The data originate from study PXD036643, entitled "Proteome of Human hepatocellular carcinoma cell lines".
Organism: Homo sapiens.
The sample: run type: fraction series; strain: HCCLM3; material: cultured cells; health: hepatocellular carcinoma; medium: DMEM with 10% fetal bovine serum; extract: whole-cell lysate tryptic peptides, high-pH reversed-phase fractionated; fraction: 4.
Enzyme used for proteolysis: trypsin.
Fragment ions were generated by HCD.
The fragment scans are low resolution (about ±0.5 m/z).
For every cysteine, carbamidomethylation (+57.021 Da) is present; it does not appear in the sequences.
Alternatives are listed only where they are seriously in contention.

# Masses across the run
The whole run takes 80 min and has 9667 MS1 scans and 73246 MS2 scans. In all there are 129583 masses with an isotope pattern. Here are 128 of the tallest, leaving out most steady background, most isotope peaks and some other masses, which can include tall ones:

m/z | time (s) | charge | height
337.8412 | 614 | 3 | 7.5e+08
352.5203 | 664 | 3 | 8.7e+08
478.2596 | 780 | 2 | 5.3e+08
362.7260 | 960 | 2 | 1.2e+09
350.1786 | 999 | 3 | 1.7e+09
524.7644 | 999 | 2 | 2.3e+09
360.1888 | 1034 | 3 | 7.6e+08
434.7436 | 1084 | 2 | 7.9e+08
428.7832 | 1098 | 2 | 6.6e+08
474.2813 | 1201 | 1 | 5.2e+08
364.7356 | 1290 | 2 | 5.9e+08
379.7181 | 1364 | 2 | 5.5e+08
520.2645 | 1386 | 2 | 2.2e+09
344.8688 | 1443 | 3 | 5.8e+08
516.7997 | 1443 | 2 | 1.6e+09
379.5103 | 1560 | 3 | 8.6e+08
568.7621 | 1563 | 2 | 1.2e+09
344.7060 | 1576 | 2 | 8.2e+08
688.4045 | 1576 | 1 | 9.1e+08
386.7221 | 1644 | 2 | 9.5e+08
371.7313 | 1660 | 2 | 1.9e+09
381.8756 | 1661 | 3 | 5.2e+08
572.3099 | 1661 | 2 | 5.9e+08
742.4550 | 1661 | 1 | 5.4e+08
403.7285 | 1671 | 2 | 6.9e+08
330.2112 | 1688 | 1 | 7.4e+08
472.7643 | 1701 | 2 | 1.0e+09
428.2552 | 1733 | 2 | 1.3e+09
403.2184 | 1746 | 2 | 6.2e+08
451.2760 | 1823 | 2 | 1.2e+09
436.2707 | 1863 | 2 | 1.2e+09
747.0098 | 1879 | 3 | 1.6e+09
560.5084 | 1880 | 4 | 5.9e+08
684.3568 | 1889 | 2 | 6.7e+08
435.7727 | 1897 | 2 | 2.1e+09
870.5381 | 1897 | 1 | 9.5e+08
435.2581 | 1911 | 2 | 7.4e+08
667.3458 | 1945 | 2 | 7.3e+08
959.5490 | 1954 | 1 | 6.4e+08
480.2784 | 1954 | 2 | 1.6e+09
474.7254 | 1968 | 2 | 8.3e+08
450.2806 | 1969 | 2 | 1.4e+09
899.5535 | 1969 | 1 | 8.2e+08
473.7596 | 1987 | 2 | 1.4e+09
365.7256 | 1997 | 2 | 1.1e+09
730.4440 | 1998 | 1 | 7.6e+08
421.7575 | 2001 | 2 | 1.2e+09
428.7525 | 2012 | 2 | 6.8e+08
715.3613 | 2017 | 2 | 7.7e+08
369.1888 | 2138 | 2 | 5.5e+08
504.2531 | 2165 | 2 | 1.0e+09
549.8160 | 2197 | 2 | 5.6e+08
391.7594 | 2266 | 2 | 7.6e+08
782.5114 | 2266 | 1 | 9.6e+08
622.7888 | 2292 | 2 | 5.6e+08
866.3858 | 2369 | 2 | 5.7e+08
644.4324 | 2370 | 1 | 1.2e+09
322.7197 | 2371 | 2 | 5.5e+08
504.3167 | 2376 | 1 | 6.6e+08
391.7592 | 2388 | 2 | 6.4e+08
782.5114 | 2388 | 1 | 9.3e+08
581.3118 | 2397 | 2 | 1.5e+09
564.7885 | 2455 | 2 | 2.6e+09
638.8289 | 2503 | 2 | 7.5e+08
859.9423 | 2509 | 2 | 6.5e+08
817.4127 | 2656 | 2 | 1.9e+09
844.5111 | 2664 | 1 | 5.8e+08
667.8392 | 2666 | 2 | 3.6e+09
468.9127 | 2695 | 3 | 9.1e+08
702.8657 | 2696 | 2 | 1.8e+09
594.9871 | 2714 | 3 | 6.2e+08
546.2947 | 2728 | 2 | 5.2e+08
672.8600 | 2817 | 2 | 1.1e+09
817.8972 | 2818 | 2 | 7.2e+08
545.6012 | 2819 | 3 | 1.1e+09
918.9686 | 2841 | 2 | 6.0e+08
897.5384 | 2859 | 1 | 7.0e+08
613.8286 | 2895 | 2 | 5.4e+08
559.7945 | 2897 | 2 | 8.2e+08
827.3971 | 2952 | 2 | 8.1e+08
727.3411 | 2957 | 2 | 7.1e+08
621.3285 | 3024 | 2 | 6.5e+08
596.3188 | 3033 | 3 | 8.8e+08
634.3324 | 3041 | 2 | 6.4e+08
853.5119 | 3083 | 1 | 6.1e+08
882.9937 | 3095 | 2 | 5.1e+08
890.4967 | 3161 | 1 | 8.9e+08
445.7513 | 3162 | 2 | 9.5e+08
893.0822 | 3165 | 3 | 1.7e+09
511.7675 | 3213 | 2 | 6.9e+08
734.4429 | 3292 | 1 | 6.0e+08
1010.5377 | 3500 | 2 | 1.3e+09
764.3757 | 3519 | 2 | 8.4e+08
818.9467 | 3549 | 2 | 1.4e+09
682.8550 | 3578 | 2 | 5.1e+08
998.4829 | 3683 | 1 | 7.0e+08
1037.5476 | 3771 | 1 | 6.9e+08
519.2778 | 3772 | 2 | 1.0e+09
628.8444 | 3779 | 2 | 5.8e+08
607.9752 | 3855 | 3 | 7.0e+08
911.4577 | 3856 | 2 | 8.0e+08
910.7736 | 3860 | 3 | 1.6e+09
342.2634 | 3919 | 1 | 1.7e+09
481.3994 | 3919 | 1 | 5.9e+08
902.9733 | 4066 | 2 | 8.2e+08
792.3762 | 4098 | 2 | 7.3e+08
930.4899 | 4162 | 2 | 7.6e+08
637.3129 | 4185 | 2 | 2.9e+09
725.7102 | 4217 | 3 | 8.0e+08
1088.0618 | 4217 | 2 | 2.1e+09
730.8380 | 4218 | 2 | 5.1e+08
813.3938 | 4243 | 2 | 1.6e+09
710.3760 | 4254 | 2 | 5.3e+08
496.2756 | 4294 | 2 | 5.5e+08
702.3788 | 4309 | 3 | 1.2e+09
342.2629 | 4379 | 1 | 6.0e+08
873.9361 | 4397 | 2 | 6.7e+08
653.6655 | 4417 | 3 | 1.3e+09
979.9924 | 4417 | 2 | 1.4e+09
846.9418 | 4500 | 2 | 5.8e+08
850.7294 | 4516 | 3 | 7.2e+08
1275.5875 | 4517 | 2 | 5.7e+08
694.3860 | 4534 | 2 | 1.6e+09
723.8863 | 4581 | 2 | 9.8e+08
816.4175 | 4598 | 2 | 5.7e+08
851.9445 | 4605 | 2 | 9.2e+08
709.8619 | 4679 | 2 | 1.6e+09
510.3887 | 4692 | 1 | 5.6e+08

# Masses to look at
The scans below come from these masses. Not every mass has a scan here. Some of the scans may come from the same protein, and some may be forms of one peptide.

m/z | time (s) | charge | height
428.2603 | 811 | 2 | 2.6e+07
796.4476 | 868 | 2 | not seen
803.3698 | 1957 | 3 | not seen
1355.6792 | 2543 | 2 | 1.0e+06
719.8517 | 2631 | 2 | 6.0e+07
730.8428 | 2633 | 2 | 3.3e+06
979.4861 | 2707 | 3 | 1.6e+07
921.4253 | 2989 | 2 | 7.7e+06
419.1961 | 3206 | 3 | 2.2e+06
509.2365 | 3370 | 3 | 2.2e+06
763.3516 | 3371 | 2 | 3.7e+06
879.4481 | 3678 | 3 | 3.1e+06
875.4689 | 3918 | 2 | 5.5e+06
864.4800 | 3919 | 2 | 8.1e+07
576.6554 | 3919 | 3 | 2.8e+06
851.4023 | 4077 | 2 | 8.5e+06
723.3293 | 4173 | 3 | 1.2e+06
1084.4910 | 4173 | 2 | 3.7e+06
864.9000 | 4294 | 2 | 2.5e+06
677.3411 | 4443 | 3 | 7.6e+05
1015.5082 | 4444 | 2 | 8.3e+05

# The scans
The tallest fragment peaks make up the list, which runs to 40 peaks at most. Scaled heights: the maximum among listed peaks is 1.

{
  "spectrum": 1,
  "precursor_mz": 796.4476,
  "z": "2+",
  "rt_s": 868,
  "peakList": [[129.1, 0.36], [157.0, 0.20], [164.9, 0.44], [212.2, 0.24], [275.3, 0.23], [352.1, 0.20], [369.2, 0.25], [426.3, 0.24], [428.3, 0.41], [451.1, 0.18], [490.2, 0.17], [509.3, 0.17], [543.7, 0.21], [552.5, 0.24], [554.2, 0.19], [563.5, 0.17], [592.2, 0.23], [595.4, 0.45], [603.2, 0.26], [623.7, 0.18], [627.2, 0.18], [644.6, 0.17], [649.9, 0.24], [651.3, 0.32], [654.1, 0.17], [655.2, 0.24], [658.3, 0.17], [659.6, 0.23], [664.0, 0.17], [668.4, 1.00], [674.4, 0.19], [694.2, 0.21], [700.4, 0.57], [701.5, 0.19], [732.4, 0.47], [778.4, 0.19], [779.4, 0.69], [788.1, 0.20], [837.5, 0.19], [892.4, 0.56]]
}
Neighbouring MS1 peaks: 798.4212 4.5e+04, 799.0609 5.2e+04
First choice: KGVQLQTHPNVDKK - 0.99
Source protein: Coatomer subunit delta (ARCN1, P48444)
Fragment ions: 129.1 y1-H2O | 275.3 y2 | 509.3 b5-NH3 | 552.5 b10++ | 603.2 y5 | 654.1 b6 or y11++ | 700.4 y6 | 701.5 y6 isotope | 732.4 y13++ | 837.5 y7 | 892.4 b8

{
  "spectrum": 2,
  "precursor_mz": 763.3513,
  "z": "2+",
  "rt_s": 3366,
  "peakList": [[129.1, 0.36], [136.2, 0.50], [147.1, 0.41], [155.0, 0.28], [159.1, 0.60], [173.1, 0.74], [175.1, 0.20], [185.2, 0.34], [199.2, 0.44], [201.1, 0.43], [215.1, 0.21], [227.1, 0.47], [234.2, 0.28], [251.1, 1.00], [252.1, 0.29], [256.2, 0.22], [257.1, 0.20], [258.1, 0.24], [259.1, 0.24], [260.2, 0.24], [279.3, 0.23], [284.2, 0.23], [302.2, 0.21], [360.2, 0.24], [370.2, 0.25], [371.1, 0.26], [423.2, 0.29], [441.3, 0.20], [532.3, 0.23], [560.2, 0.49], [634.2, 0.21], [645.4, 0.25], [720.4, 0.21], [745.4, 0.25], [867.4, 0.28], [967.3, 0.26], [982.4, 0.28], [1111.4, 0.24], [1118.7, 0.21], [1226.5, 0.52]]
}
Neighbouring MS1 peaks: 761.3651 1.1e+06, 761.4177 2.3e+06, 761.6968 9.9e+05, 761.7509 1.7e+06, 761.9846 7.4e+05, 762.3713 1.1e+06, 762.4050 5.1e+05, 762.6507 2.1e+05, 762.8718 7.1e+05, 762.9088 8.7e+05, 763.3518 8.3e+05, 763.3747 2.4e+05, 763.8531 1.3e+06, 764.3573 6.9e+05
First choice: LSVDEDFCHYLK - 0.99
Source protein: Transmembrane protein 87B (TMEM87B, Q96K49)
Fragment ions: 129.1 y1-H2O | 136.2 Y immonium | 147.1 y1 | 173.1 a2 | 201.1 b2 | 260.2 y2 | 423.2 y3 | 560.2 y4 | 720.4 y5 | 867.4 y6 | 982.4 y7 | 1111.4 y8 | 1226.5 y9

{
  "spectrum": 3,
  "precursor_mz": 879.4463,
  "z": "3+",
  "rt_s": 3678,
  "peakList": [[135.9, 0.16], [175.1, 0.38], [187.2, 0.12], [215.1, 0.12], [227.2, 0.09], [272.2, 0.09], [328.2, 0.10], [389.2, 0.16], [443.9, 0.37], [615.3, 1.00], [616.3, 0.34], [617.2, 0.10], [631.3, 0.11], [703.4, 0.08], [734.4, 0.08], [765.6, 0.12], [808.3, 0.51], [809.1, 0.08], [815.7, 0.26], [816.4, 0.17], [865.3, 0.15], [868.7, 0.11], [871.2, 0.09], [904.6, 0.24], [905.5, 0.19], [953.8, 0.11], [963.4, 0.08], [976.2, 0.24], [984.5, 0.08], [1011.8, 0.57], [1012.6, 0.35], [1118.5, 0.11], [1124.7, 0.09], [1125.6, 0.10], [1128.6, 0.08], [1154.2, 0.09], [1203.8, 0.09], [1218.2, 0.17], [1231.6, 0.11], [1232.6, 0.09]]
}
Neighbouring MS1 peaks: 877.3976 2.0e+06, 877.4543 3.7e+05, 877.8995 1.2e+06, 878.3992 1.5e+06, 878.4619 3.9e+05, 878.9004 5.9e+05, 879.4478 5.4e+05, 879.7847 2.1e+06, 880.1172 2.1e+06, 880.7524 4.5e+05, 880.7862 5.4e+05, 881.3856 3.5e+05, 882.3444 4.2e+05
First choice: VDETPK[+42.0470]GWYIQYIDRDPETIR - 0.35 / none of these - 0.65
Source protein: DNA/RNA-binding protein KIN17 (KIN, O60870), if the peptide is right
Fragment ions: 135.9 Y immonium | 175.1 y1 | 187.2 a2 | 215.1 b2 | 389.2 y3 | 443.9 y7++ | 615.3 y5 | 703.4 y11++ | 808.3 y19+++ | 963.4 y15++ | 984.5 y8-NH3 | 1011.8 b16++ | 1118.5 b9 | 1124.7 b18++ | 1231.6 b10 or b20++

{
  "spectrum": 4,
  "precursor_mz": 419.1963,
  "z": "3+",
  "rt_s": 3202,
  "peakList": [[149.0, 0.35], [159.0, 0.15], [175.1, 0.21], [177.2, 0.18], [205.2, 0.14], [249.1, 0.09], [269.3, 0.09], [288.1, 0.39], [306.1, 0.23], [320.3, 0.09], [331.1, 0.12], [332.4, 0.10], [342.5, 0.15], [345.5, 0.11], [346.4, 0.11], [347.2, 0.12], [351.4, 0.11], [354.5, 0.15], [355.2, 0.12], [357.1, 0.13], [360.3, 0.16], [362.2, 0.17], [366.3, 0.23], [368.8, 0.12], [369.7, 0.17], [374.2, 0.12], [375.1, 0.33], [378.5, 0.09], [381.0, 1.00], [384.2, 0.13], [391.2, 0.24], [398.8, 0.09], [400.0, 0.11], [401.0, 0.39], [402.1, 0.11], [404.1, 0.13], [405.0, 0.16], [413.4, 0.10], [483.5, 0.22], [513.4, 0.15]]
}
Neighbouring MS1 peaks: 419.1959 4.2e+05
First choice: M[+15.9949]GTAFSAGAEAAR - 0.40 / none of these - 0.60
Source protein: Insulinoma-associated protein 1 (INSM1, Q01101), if the peptide is right
Fragment ions: 175.1 y1 | 177.2 a2 | 205.2 b2 | 288.1 y6++ or b3-H2O | 306.1 b3 or b6++ | 413.4 precursor-H2O+++

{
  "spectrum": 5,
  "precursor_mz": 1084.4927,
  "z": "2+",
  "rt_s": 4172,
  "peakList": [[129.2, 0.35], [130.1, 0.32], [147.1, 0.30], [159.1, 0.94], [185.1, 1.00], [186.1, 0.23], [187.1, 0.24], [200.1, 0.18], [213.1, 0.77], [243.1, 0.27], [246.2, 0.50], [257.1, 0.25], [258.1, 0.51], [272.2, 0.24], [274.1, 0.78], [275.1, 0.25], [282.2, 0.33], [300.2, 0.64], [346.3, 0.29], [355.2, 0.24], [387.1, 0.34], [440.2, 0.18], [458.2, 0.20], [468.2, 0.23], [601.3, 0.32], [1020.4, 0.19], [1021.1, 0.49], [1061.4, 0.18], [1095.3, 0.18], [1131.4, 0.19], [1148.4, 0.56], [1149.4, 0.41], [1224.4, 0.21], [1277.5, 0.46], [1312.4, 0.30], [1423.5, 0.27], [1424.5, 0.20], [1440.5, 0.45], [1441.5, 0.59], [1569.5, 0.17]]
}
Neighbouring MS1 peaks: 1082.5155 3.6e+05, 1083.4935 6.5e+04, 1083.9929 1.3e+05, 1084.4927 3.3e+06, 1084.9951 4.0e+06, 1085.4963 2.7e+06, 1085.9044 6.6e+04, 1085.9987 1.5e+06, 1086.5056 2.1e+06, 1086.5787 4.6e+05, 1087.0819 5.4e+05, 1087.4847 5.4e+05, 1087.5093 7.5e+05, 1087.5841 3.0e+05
First choice: IVSWLEYESSFSNEEAQK with a sodium ion in place of a proton (+21.982 Da); the site is not settled - 0.90
Source protein: Peptidyl-prolyl cis-trans isomerase FKBP4 (FKBP4, Q02790)
Fragment ions: 129.2 y1-H2O | 147.1 y1 | 159.1 W immonium | 185.1 a2 | 213.1 b2 | 257.1 y2-H2O | 258.1 y2-NH3 | 272.2 a3 | 275.1 y2 | 282.2 b3-H2O | 300.2 b3 | 346.3 y3 | 458.2 a4 or y4-NH3 | 468.2 b4-H2O | 1020.4 b8 | 1061.4 y9 | 1131.4 y10-NH3 | 1148.4 y10 | 1149.4 y10 isotope | 1277.5 y11 | 1423.5 y12-NH3 | 1424.5 y12-NH3 isotope | 1440.5 y12 | 1569.5 y13

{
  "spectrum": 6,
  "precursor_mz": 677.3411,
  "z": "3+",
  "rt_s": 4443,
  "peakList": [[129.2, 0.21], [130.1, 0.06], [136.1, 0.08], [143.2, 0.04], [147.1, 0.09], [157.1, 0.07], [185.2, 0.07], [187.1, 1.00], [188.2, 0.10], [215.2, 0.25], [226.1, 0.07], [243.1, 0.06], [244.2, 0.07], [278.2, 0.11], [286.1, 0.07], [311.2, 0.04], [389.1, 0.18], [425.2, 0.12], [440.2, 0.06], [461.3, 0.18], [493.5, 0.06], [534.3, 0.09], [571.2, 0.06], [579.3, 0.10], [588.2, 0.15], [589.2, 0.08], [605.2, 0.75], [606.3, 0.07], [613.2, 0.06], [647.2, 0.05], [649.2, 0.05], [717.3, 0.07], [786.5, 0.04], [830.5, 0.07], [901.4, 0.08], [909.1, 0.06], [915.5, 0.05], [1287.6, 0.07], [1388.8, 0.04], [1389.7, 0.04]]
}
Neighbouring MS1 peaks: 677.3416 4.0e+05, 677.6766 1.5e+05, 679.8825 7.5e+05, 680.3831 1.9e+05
First choice: TLALDKTEQEALEYFMK - 0.99
Source protein: Phosphatidylinositol 4,5-bisphosphate 3-kinase catalytic subunit alpha isoform (PIK3CA, P42336)
Fragment ions: 129.2 y1-H2O | 136.1 Y immonium | 147.1 y1 | 187.1 a2 | 215.2 b2 | 278.2 y2 | 286.1 b3 | 425.2 y3 | 588.2 y4 | 717.3 y5 | 830.5 y6 | 901.4 y7 | 1287.6 y10 | 1388.8 y11 | 1389.7 y11 isotope

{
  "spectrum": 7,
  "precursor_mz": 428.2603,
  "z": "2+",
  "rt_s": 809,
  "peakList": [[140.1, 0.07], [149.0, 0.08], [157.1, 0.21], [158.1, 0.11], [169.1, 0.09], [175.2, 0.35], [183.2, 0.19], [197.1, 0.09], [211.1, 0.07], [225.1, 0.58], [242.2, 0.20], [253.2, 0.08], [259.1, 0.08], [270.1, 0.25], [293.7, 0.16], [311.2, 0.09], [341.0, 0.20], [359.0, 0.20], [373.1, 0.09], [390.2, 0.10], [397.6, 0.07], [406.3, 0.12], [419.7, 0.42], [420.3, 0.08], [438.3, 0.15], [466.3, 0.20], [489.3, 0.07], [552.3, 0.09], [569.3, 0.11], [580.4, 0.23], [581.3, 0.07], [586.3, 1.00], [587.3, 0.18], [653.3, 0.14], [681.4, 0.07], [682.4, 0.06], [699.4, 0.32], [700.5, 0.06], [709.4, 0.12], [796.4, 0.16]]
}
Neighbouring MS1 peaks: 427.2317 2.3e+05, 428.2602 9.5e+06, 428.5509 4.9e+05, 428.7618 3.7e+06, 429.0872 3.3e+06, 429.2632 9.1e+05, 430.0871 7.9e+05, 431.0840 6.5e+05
First choice: RIPVNTR - 0.99
Source protein: Dihydrolipoyl dehydrogenase, mitochondrial (DLD, P09622)
Fragment ions: 157.1 y1-H2O | 175.2 y1 | 242.2 a2 | 253.2 b2-NH3 | 259.1 y2-NH3 | 270.1 b2 | 293.7 y5++ | 373.1 y3-NH3 | 390.2 y3 | 419.7 precursor-H2O++ | 438.3 a4 | 466.3 b4 | 489.3 y4 | 569.3 y5-NH3 | 580.4 b5 | 581.3 b5 isotope | 586.3 y5 | 587.3 y5 isotope | 699.4 y6 | 700.5 y6 isotope

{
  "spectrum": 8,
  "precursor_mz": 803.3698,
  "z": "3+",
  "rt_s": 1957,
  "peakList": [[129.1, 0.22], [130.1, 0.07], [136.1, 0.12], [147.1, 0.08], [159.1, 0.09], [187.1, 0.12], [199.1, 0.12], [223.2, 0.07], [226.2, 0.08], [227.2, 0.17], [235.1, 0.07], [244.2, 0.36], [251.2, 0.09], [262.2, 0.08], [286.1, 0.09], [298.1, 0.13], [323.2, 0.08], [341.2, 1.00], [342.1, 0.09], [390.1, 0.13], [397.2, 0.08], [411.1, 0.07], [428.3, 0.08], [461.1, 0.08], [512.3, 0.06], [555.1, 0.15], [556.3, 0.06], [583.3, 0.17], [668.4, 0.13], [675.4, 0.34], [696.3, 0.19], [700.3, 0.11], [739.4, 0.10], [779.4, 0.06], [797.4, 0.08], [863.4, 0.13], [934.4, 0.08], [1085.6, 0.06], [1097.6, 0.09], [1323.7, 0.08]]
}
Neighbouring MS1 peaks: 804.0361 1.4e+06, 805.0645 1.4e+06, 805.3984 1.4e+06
First choice: GEVCHITCKPEYAYGSAGSPPK - 0.99
Source protein: Peptidyl-prolyl cis-trans isomerase FKBP4 (FKBP4, Q02790)
Fragment ions: 129.1 y1-H2O | 136.1 Y immonium | 147.1 y1 | 159.1 a2 | 187.1 b2 | 226.2 y2-H2O | 227.2 y2-NH3 | 244.2 y2 | 286.1 b3 | 323.2 y3-H2O | 341.2 y3 | 428.3 y4 | 583.3 b5 | 668.4 a6 | 696.3 b6 | 700.3 y8 | 779.4 b7-H2O | 863.4 y9 | 934.4 y10 | 1085.6 b9 | 1097.6 y11 | 1323.7 y13

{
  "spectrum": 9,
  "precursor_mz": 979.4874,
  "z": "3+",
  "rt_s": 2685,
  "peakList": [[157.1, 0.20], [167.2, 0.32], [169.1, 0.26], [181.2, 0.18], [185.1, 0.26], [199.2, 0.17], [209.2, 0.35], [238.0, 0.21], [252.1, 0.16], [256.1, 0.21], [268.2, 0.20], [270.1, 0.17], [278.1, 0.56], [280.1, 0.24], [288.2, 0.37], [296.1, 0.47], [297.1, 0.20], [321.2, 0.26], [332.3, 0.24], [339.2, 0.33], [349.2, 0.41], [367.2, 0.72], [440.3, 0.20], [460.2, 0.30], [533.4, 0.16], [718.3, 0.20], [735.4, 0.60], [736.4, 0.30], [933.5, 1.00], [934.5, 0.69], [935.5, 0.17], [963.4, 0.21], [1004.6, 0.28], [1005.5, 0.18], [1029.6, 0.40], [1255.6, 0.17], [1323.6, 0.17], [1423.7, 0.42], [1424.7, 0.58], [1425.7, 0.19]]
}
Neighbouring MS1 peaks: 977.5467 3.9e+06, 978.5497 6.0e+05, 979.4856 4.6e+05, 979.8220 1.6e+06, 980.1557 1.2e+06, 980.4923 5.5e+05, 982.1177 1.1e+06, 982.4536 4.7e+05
First choice: EPSAPSIPTPAYQSSPAGGHAPTPPTPAPR - 0.60 / none of these - 0.40
Source protein: Programmed cell death 6-interacting protein (PDCD6IP, Q8WUM4), if the peptide is right
Fragment ions: 157.1 y1-H2O | 199.2 a2 | 296.1 b3-H2O | 367.2 b4-H2O | 440.3 y4 | 533.4 y17+++ | 718.3 y7-NH3 | 735.4 y7 | 736.4 y7 isotope | 933.5 y9 | 934.5 y9 isotope | 1004.6 y10 | 1005.5 y10 isotope | 1255.6 y13 | 1423.7 y15

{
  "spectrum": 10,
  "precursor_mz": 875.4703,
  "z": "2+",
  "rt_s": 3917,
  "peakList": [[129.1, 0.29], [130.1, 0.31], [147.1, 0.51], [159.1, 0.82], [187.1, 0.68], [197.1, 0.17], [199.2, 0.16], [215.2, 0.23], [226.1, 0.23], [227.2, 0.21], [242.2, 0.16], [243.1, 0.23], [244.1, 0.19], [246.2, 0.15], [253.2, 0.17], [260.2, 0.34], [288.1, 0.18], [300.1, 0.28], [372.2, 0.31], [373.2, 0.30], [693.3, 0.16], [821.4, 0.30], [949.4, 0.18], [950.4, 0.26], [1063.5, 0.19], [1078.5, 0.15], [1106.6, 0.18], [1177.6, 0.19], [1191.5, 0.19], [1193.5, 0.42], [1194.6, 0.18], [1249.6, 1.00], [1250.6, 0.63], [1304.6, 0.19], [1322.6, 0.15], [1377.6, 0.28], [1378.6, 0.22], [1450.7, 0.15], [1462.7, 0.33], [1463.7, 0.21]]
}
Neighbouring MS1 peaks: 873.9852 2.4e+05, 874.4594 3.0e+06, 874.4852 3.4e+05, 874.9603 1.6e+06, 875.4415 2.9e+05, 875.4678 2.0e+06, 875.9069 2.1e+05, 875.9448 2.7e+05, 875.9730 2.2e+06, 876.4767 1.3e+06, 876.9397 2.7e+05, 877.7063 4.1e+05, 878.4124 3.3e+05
First choice: SVIEQGGIQTVDQLIK with a sodium ion in place of a proton (+21.982 Da) (unlocalised) - 0.40 / none of these - 0.60
Source protein: Programmed cell death 6-interacting protein (PDCD6IP, Q8WUM4), if the peptide is right
Fragment ions: 129.1 y1-H2O | 147.1 y1 | 159.1 a2 | 187.1 b2 | 242.2 y2-H2O | 243.1 y2-NH3 | 260.2 y2 | 300.1 b3 | 949.4 y8-NH3 | 1193.5 y11 | 1194.6 y11 isotope | 1249.6 b12 | 1250.6 b12 isotope | 1304.6 y12-NH3 | 1377.6 b13 | 1378.6 b13 isotope | 1450.7 y13 | 1462.7 a14

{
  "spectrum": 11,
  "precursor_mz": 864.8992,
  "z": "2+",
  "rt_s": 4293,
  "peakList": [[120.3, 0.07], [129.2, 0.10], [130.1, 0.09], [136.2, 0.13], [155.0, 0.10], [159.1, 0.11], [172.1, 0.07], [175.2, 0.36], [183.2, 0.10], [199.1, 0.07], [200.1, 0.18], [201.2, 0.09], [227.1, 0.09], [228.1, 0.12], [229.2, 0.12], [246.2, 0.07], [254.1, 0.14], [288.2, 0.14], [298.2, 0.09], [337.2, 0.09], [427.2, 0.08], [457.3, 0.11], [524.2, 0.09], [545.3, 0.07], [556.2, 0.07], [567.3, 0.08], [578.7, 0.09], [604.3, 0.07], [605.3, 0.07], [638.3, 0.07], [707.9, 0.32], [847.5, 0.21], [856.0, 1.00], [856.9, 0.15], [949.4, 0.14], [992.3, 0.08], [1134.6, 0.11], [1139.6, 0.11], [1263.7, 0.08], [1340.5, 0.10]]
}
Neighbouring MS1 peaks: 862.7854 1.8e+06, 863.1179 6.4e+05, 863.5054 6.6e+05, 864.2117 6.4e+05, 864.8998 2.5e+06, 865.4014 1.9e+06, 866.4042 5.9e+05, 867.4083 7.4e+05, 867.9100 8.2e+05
First choice: QADEEFQILANSWR with a sodium ion in place of a proton (+21.982 Da); the site is not settled - 0.40 / NSRVVCGM[+15.9949]FGFPGER - 0.10 / none of these - 0.50
Source protein: Dolichyl-diphosphooligosaccharide--protein glycosyltransferase subunit MAGT1 (MAGT1, Q9H0U3), if the peptide is right
Fragment ions (first sequence): 120.3 F immonium | 159.1 W immonium | 172.1 a2 | 175.2 y1 | 183.2 b2-NH3 | 200.1 b2 | 337.2 b3 | 545.3 y4-NH3 | 567.3 a5 | 856.0 precursor-H2O++ | 1134.6 y9 | 1139.6 a10

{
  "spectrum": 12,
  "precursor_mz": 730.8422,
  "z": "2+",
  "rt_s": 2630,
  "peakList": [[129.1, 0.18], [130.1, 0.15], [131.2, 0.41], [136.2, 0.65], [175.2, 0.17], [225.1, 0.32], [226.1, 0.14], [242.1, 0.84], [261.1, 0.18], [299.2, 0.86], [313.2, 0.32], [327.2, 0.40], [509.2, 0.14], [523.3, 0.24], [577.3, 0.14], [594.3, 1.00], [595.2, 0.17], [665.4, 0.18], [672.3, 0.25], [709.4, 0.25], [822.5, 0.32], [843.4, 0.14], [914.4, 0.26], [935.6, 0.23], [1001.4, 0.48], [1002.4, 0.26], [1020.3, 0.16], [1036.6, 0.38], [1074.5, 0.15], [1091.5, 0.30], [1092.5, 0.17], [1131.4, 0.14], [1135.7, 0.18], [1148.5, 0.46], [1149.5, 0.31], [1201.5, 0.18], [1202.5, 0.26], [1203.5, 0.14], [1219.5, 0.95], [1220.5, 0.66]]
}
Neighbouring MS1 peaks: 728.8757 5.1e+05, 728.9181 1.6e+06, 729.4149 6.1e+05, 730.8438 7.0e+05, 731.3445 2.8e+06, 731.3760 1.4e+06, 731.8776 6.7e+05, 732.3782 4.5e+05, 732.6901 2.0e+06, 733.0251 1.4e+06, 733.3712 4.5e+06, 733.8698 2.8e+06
First choice: LQAFSAAIESCNK with a sodium ion in place of a proton (+21.982 Da); the site is not settled - 0.90
Source protein: Peptidyl-prolyl cis-trans isomerase FKBP4 (FKBP4, Q02790)
Fragment ions: 129.1 y1-H2O | 225.1 b2-NH3 | 242.1 b2 | 261.1 y2 | 313.2 b3 | 665.4 y12-H2O++ | 672.3 b7-NH3 | 843.4 y7 | 914.4 y8 | 935.6 b9-H2O | 1001.4 y9 | 1002.4 y9 isotope | 1131.4 y10-NH3 | 1148.5 y10 | 1149.5 y10 isotope | 1201.5 y11-H2O | 1202.5 y11-NH3 | 1203.5 y11-NH3 isotope | 1219.5 y11 | 1220.5 y11 isotope

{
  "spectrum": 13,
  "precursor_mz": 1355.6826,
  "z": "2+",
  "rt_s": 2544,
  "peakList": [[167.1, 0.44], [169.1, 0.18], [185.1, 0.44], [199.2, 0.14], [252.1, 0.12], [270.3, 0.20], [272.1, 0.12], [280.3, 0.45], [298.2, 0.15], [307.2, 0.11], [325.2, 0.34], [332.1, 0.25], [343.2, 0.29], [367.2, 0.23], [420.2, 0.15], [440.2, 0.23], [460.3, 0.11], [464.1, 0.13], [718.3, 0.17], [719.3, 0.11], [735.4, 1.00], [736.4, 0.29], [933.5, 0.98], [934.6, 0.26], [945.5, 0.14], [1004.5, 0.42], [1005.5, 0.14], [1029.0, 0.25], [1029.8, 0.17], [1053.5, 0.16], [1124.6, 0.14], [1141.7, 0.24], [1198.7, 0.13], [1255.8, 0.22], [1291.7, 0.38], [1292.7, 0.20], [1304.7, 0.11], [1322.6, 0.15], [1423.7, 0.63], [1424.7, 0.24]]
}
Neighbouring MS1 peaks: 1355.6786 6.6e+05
First choice: SAPSIPTPAYQSSPAGGHAPTPPTPAPR - 0.90
Source protein: Programmed cell death 6-interacting protein (PDCD6IP, Q8WUM4)
Fragment ions: 272.1 y2 | 325.2 y3-H2O or b4-H2O | 343.2 b4 or y3 | 440.2 y4 | 718.3 y7-NH3 | 735.4 y7 | 736.4 y7 isotope | 933.5 y9 | 934.6 y9 isotope | 1004.5 y10 | 1005.5 y10 isotope | 1029.0 y21++ | 1124.6 y11-NH3 | 1141.7 y11 | 1198.7 y12 | 1255.8 y13 | 1423.7 y15 | 1424.7 y15 isotope

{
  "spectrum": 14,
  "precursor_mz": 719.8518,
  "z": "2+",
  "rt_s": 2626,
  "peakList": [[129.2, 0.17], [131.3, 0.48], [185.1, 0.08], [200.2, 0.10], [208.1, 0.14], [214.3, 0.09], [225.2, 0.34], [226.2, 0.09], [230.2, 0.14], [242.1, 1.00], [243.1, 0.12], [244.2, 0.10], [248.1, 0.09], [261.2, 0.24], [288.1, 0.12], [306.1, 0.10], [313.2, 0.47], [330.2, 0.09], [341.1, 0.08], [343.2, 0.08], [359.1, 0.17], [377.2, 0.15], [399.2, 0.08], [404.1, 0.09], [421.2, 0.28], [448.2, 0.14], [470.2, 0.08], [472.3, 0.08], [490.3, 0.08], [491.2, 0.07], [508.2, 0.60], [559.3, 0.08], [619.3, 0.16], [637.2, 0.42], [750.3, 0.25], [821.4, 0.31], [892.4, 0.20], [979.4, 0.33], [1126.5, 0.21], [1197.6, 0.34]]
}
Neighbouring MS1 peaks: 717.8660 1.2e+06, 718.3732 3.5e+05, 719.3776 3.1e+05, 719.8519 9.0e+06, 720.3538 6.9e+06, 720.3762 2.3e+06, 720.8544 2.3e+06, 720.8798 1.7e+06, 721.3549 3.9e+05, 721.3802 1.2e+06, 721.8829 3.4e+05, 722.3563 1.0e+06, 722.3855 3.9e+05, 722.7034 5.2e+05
Against scan 12, this peptide measures about 21.98 Da lighter. Shared peaks include scan 12's b2, b3 and y2. Moved by the same mass: scan 12's y7 to 821.4, y8 to 892.4, y9 to 979.4, y10 to 1126.5, y11 to 1197.6.
First choice: LQAFSAAIESCNK - 0.99
Source protein: Peptidyl-prolyl cis-trans isomerase FKBP4 (FKBP4, Q02790)
Fragment ions: 129.2 y1-H2O | 225.2 b2-NH3 | 242.1 b2 | 261.2 y2 | 313.2 b3 | 404.1 y3-NH3 | 421.2 y3 | 490.3 y9++ or y4-H2O | 508.2 y4 | 619.3 y5-H2O | 637.2 y5 | 750.3 y6 | 821.4 y7 | 892.4 y8 | 979.4 y9 | 1126.5 y10 | 1197.6 y11

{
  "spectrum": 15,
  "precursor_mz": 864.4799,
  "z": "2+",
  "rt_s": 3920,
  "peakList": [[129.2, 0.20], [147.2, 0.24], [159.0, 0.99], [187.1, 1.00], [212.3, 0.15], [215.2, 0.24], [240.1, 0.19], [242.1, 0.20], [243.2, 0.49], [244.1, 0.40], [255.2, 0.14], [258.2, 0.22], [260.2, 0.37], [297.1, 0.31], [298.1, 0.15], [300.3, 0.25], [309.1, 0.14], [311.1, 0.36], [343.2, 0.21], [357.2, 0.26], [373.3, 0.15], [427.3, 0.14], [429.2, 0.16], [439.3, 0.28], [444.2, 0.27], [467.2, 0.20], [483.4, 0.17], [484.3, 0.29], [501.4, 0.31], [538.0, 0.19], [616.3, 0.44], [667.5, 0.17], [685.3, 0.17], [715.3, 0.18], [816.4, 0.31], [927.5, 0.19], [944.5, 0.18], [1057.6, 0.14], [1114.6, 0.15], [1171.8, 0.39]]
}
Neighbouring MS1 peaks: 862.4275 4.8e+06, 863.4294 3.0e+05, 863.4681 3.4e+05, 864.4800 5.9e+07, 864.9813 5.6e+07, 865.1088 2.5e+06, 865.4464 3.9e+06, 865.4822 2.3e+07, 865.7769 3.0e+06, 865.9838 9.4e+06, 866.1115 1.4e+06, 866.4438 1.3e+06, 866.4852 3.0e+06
First choice: SVIEQGGIQTVDQLIK - 0.99
Source protein: Programmed cell death 6-interacting protein (PDCD6IP, Q8WUM4)
Fragment ions: 129.2 y1-H2O | 147.2 y1 | 159.0 a2 | 187.1 b2 | 242.1 y2-H2O | 243.2 y2-NH3 | 260.2 y2 | 300.3 b3 | 373.3 y3 | 429.2 b4 | 483.4 y4-H2O | 484.3 y4-NH3 | 501.4 y4 | 616.3 y5 | 715.3 y6 | 816.4 y7 | 927.5 y8-NH3 | 944.5 y8 | 1057.6 y9 | 1114.6 y10 | 1171.8 y11

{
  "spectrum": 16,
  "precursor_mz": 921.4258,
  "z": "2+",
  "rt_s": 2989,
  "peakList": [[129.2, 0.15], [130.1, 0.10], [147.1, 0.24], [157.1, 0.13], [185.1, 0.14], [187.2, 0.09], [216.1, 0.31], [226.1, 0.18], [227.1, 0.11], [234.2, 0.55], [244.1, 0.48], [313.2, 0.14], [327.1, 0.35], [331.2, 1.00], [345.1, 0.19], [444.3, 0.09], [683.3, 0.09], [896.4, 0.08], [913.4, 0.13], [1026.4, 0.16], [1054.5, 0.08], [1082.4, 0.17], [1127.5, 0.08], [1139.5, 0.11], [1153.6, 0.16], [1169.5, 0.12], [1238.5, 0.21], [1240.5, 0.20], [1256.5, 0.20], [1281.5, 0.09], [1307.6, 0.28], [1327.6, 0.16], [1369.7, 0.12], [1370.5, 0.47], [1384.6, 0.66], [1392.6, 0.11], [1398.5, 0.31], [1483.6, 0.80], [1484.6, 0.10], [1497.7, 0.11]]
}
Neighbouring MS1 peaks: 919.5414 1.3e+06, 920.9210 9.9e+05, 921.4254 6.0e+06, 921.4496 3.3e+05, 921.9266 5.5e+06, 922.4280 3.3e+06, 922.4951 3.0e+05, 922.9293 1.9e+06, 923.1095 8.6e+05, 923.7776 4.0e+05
First choice: no reliable match

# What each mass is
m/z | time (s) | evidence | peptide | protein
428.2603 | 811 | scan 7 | RIPVNTR | DLD
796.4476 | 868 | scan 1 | KGVQLQTHPNVDKK | ARCN1
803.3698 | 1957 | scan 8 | GEVCHITCKPEYAYGSAGSPPK | FKBP4
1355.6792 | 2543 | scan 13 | SAPSIPTPAYQSSPAGGHAPTPPTPAPR | PDCD6IP
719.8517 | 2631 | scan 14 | LQAFSAAIESCNK | FKBP4
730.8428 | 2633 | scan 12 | LQAFSAAIESCNK and a sodium ion in place of a proton (+21.982 Da), position not fixed by the fragments | FKBP4
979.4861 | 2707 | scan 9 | EPSAPSIPTPAYQSSPAGGHAPTPPTPAPR (uncertain) | PDCD6IP, if the peptide is right
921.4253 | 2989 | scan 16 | not assigned | -
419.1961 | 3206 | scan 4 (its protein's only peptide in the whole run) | M[+15.9949]GTAFSAGAEAAR (only a guess) | INSM1, if the peptide is right (rests on one peptide)
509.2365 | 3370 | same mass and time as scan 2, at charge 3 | LSVDEDFCHYLK | TMEM87B
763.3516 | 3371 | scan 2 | LSVDEDFCHYLK | TMEM87B
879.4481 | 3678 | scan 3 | VDETPK[+42.0470]GWYIQYIDRDPETIR (only a guess) | KIN, if the peptide is right
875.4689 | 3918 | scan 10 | SVIEQGGIQTVDQLIK with a sodium ion in place of a proton (+21.982 Da); the site is not settled (only a guess) | PDCD6IP, if the peptide is right
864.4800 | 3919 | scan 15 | SVIEQGGIQTVDQLIK | PDCD6IP
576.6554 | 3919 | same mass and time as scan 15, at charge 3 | SVIEQGGIQTVDQLIK | PDCD6IP
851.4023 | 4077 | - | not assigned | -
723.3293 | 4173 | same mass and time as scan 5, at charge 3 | IVSWLEYESSFSNEEAQK and a sodium ion in place of a proton (+21.982 Da), position not fixed by the fragments | FKBP4
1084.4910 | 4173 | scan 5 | IVSWLEYESSFSNEEAQK and a sodium ion in place of a proton (+21.982 Da), position not fixed by the fragments | FKBP4
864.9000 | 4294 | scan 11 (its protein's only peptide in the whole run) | QADEEFQILANSWR and a sodium ion in place of a proton (+21.982 Da), position not fixed by the fragments (only a guess) | MAGT1, if the peptide is right (rests on one peptide)
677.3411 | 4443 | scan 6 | TLALDKTEQEALEYFMK | PIK3CA
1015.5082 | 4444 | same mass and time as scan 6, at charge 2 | TLALDKTEQEALEYFMK | PIK3CA

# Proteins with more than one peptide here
- Scans 5, 8, 12 and 14: 3 peptides of Peptidyl-prolyl cis-trans isomerase FKBP4 (FKBP4, Q02790). These scans cover residues 100-121, 296-313 and 332-344 of its 459 residues.
- Scans 13 and 15: 2 peptides of Programmed cell death 6-interacting protein (PDCD6IP, Q8WUM4). These scans cover residues 423-438 and 718-745 of its 868 residues. Scans 9 and 10 may belong here too.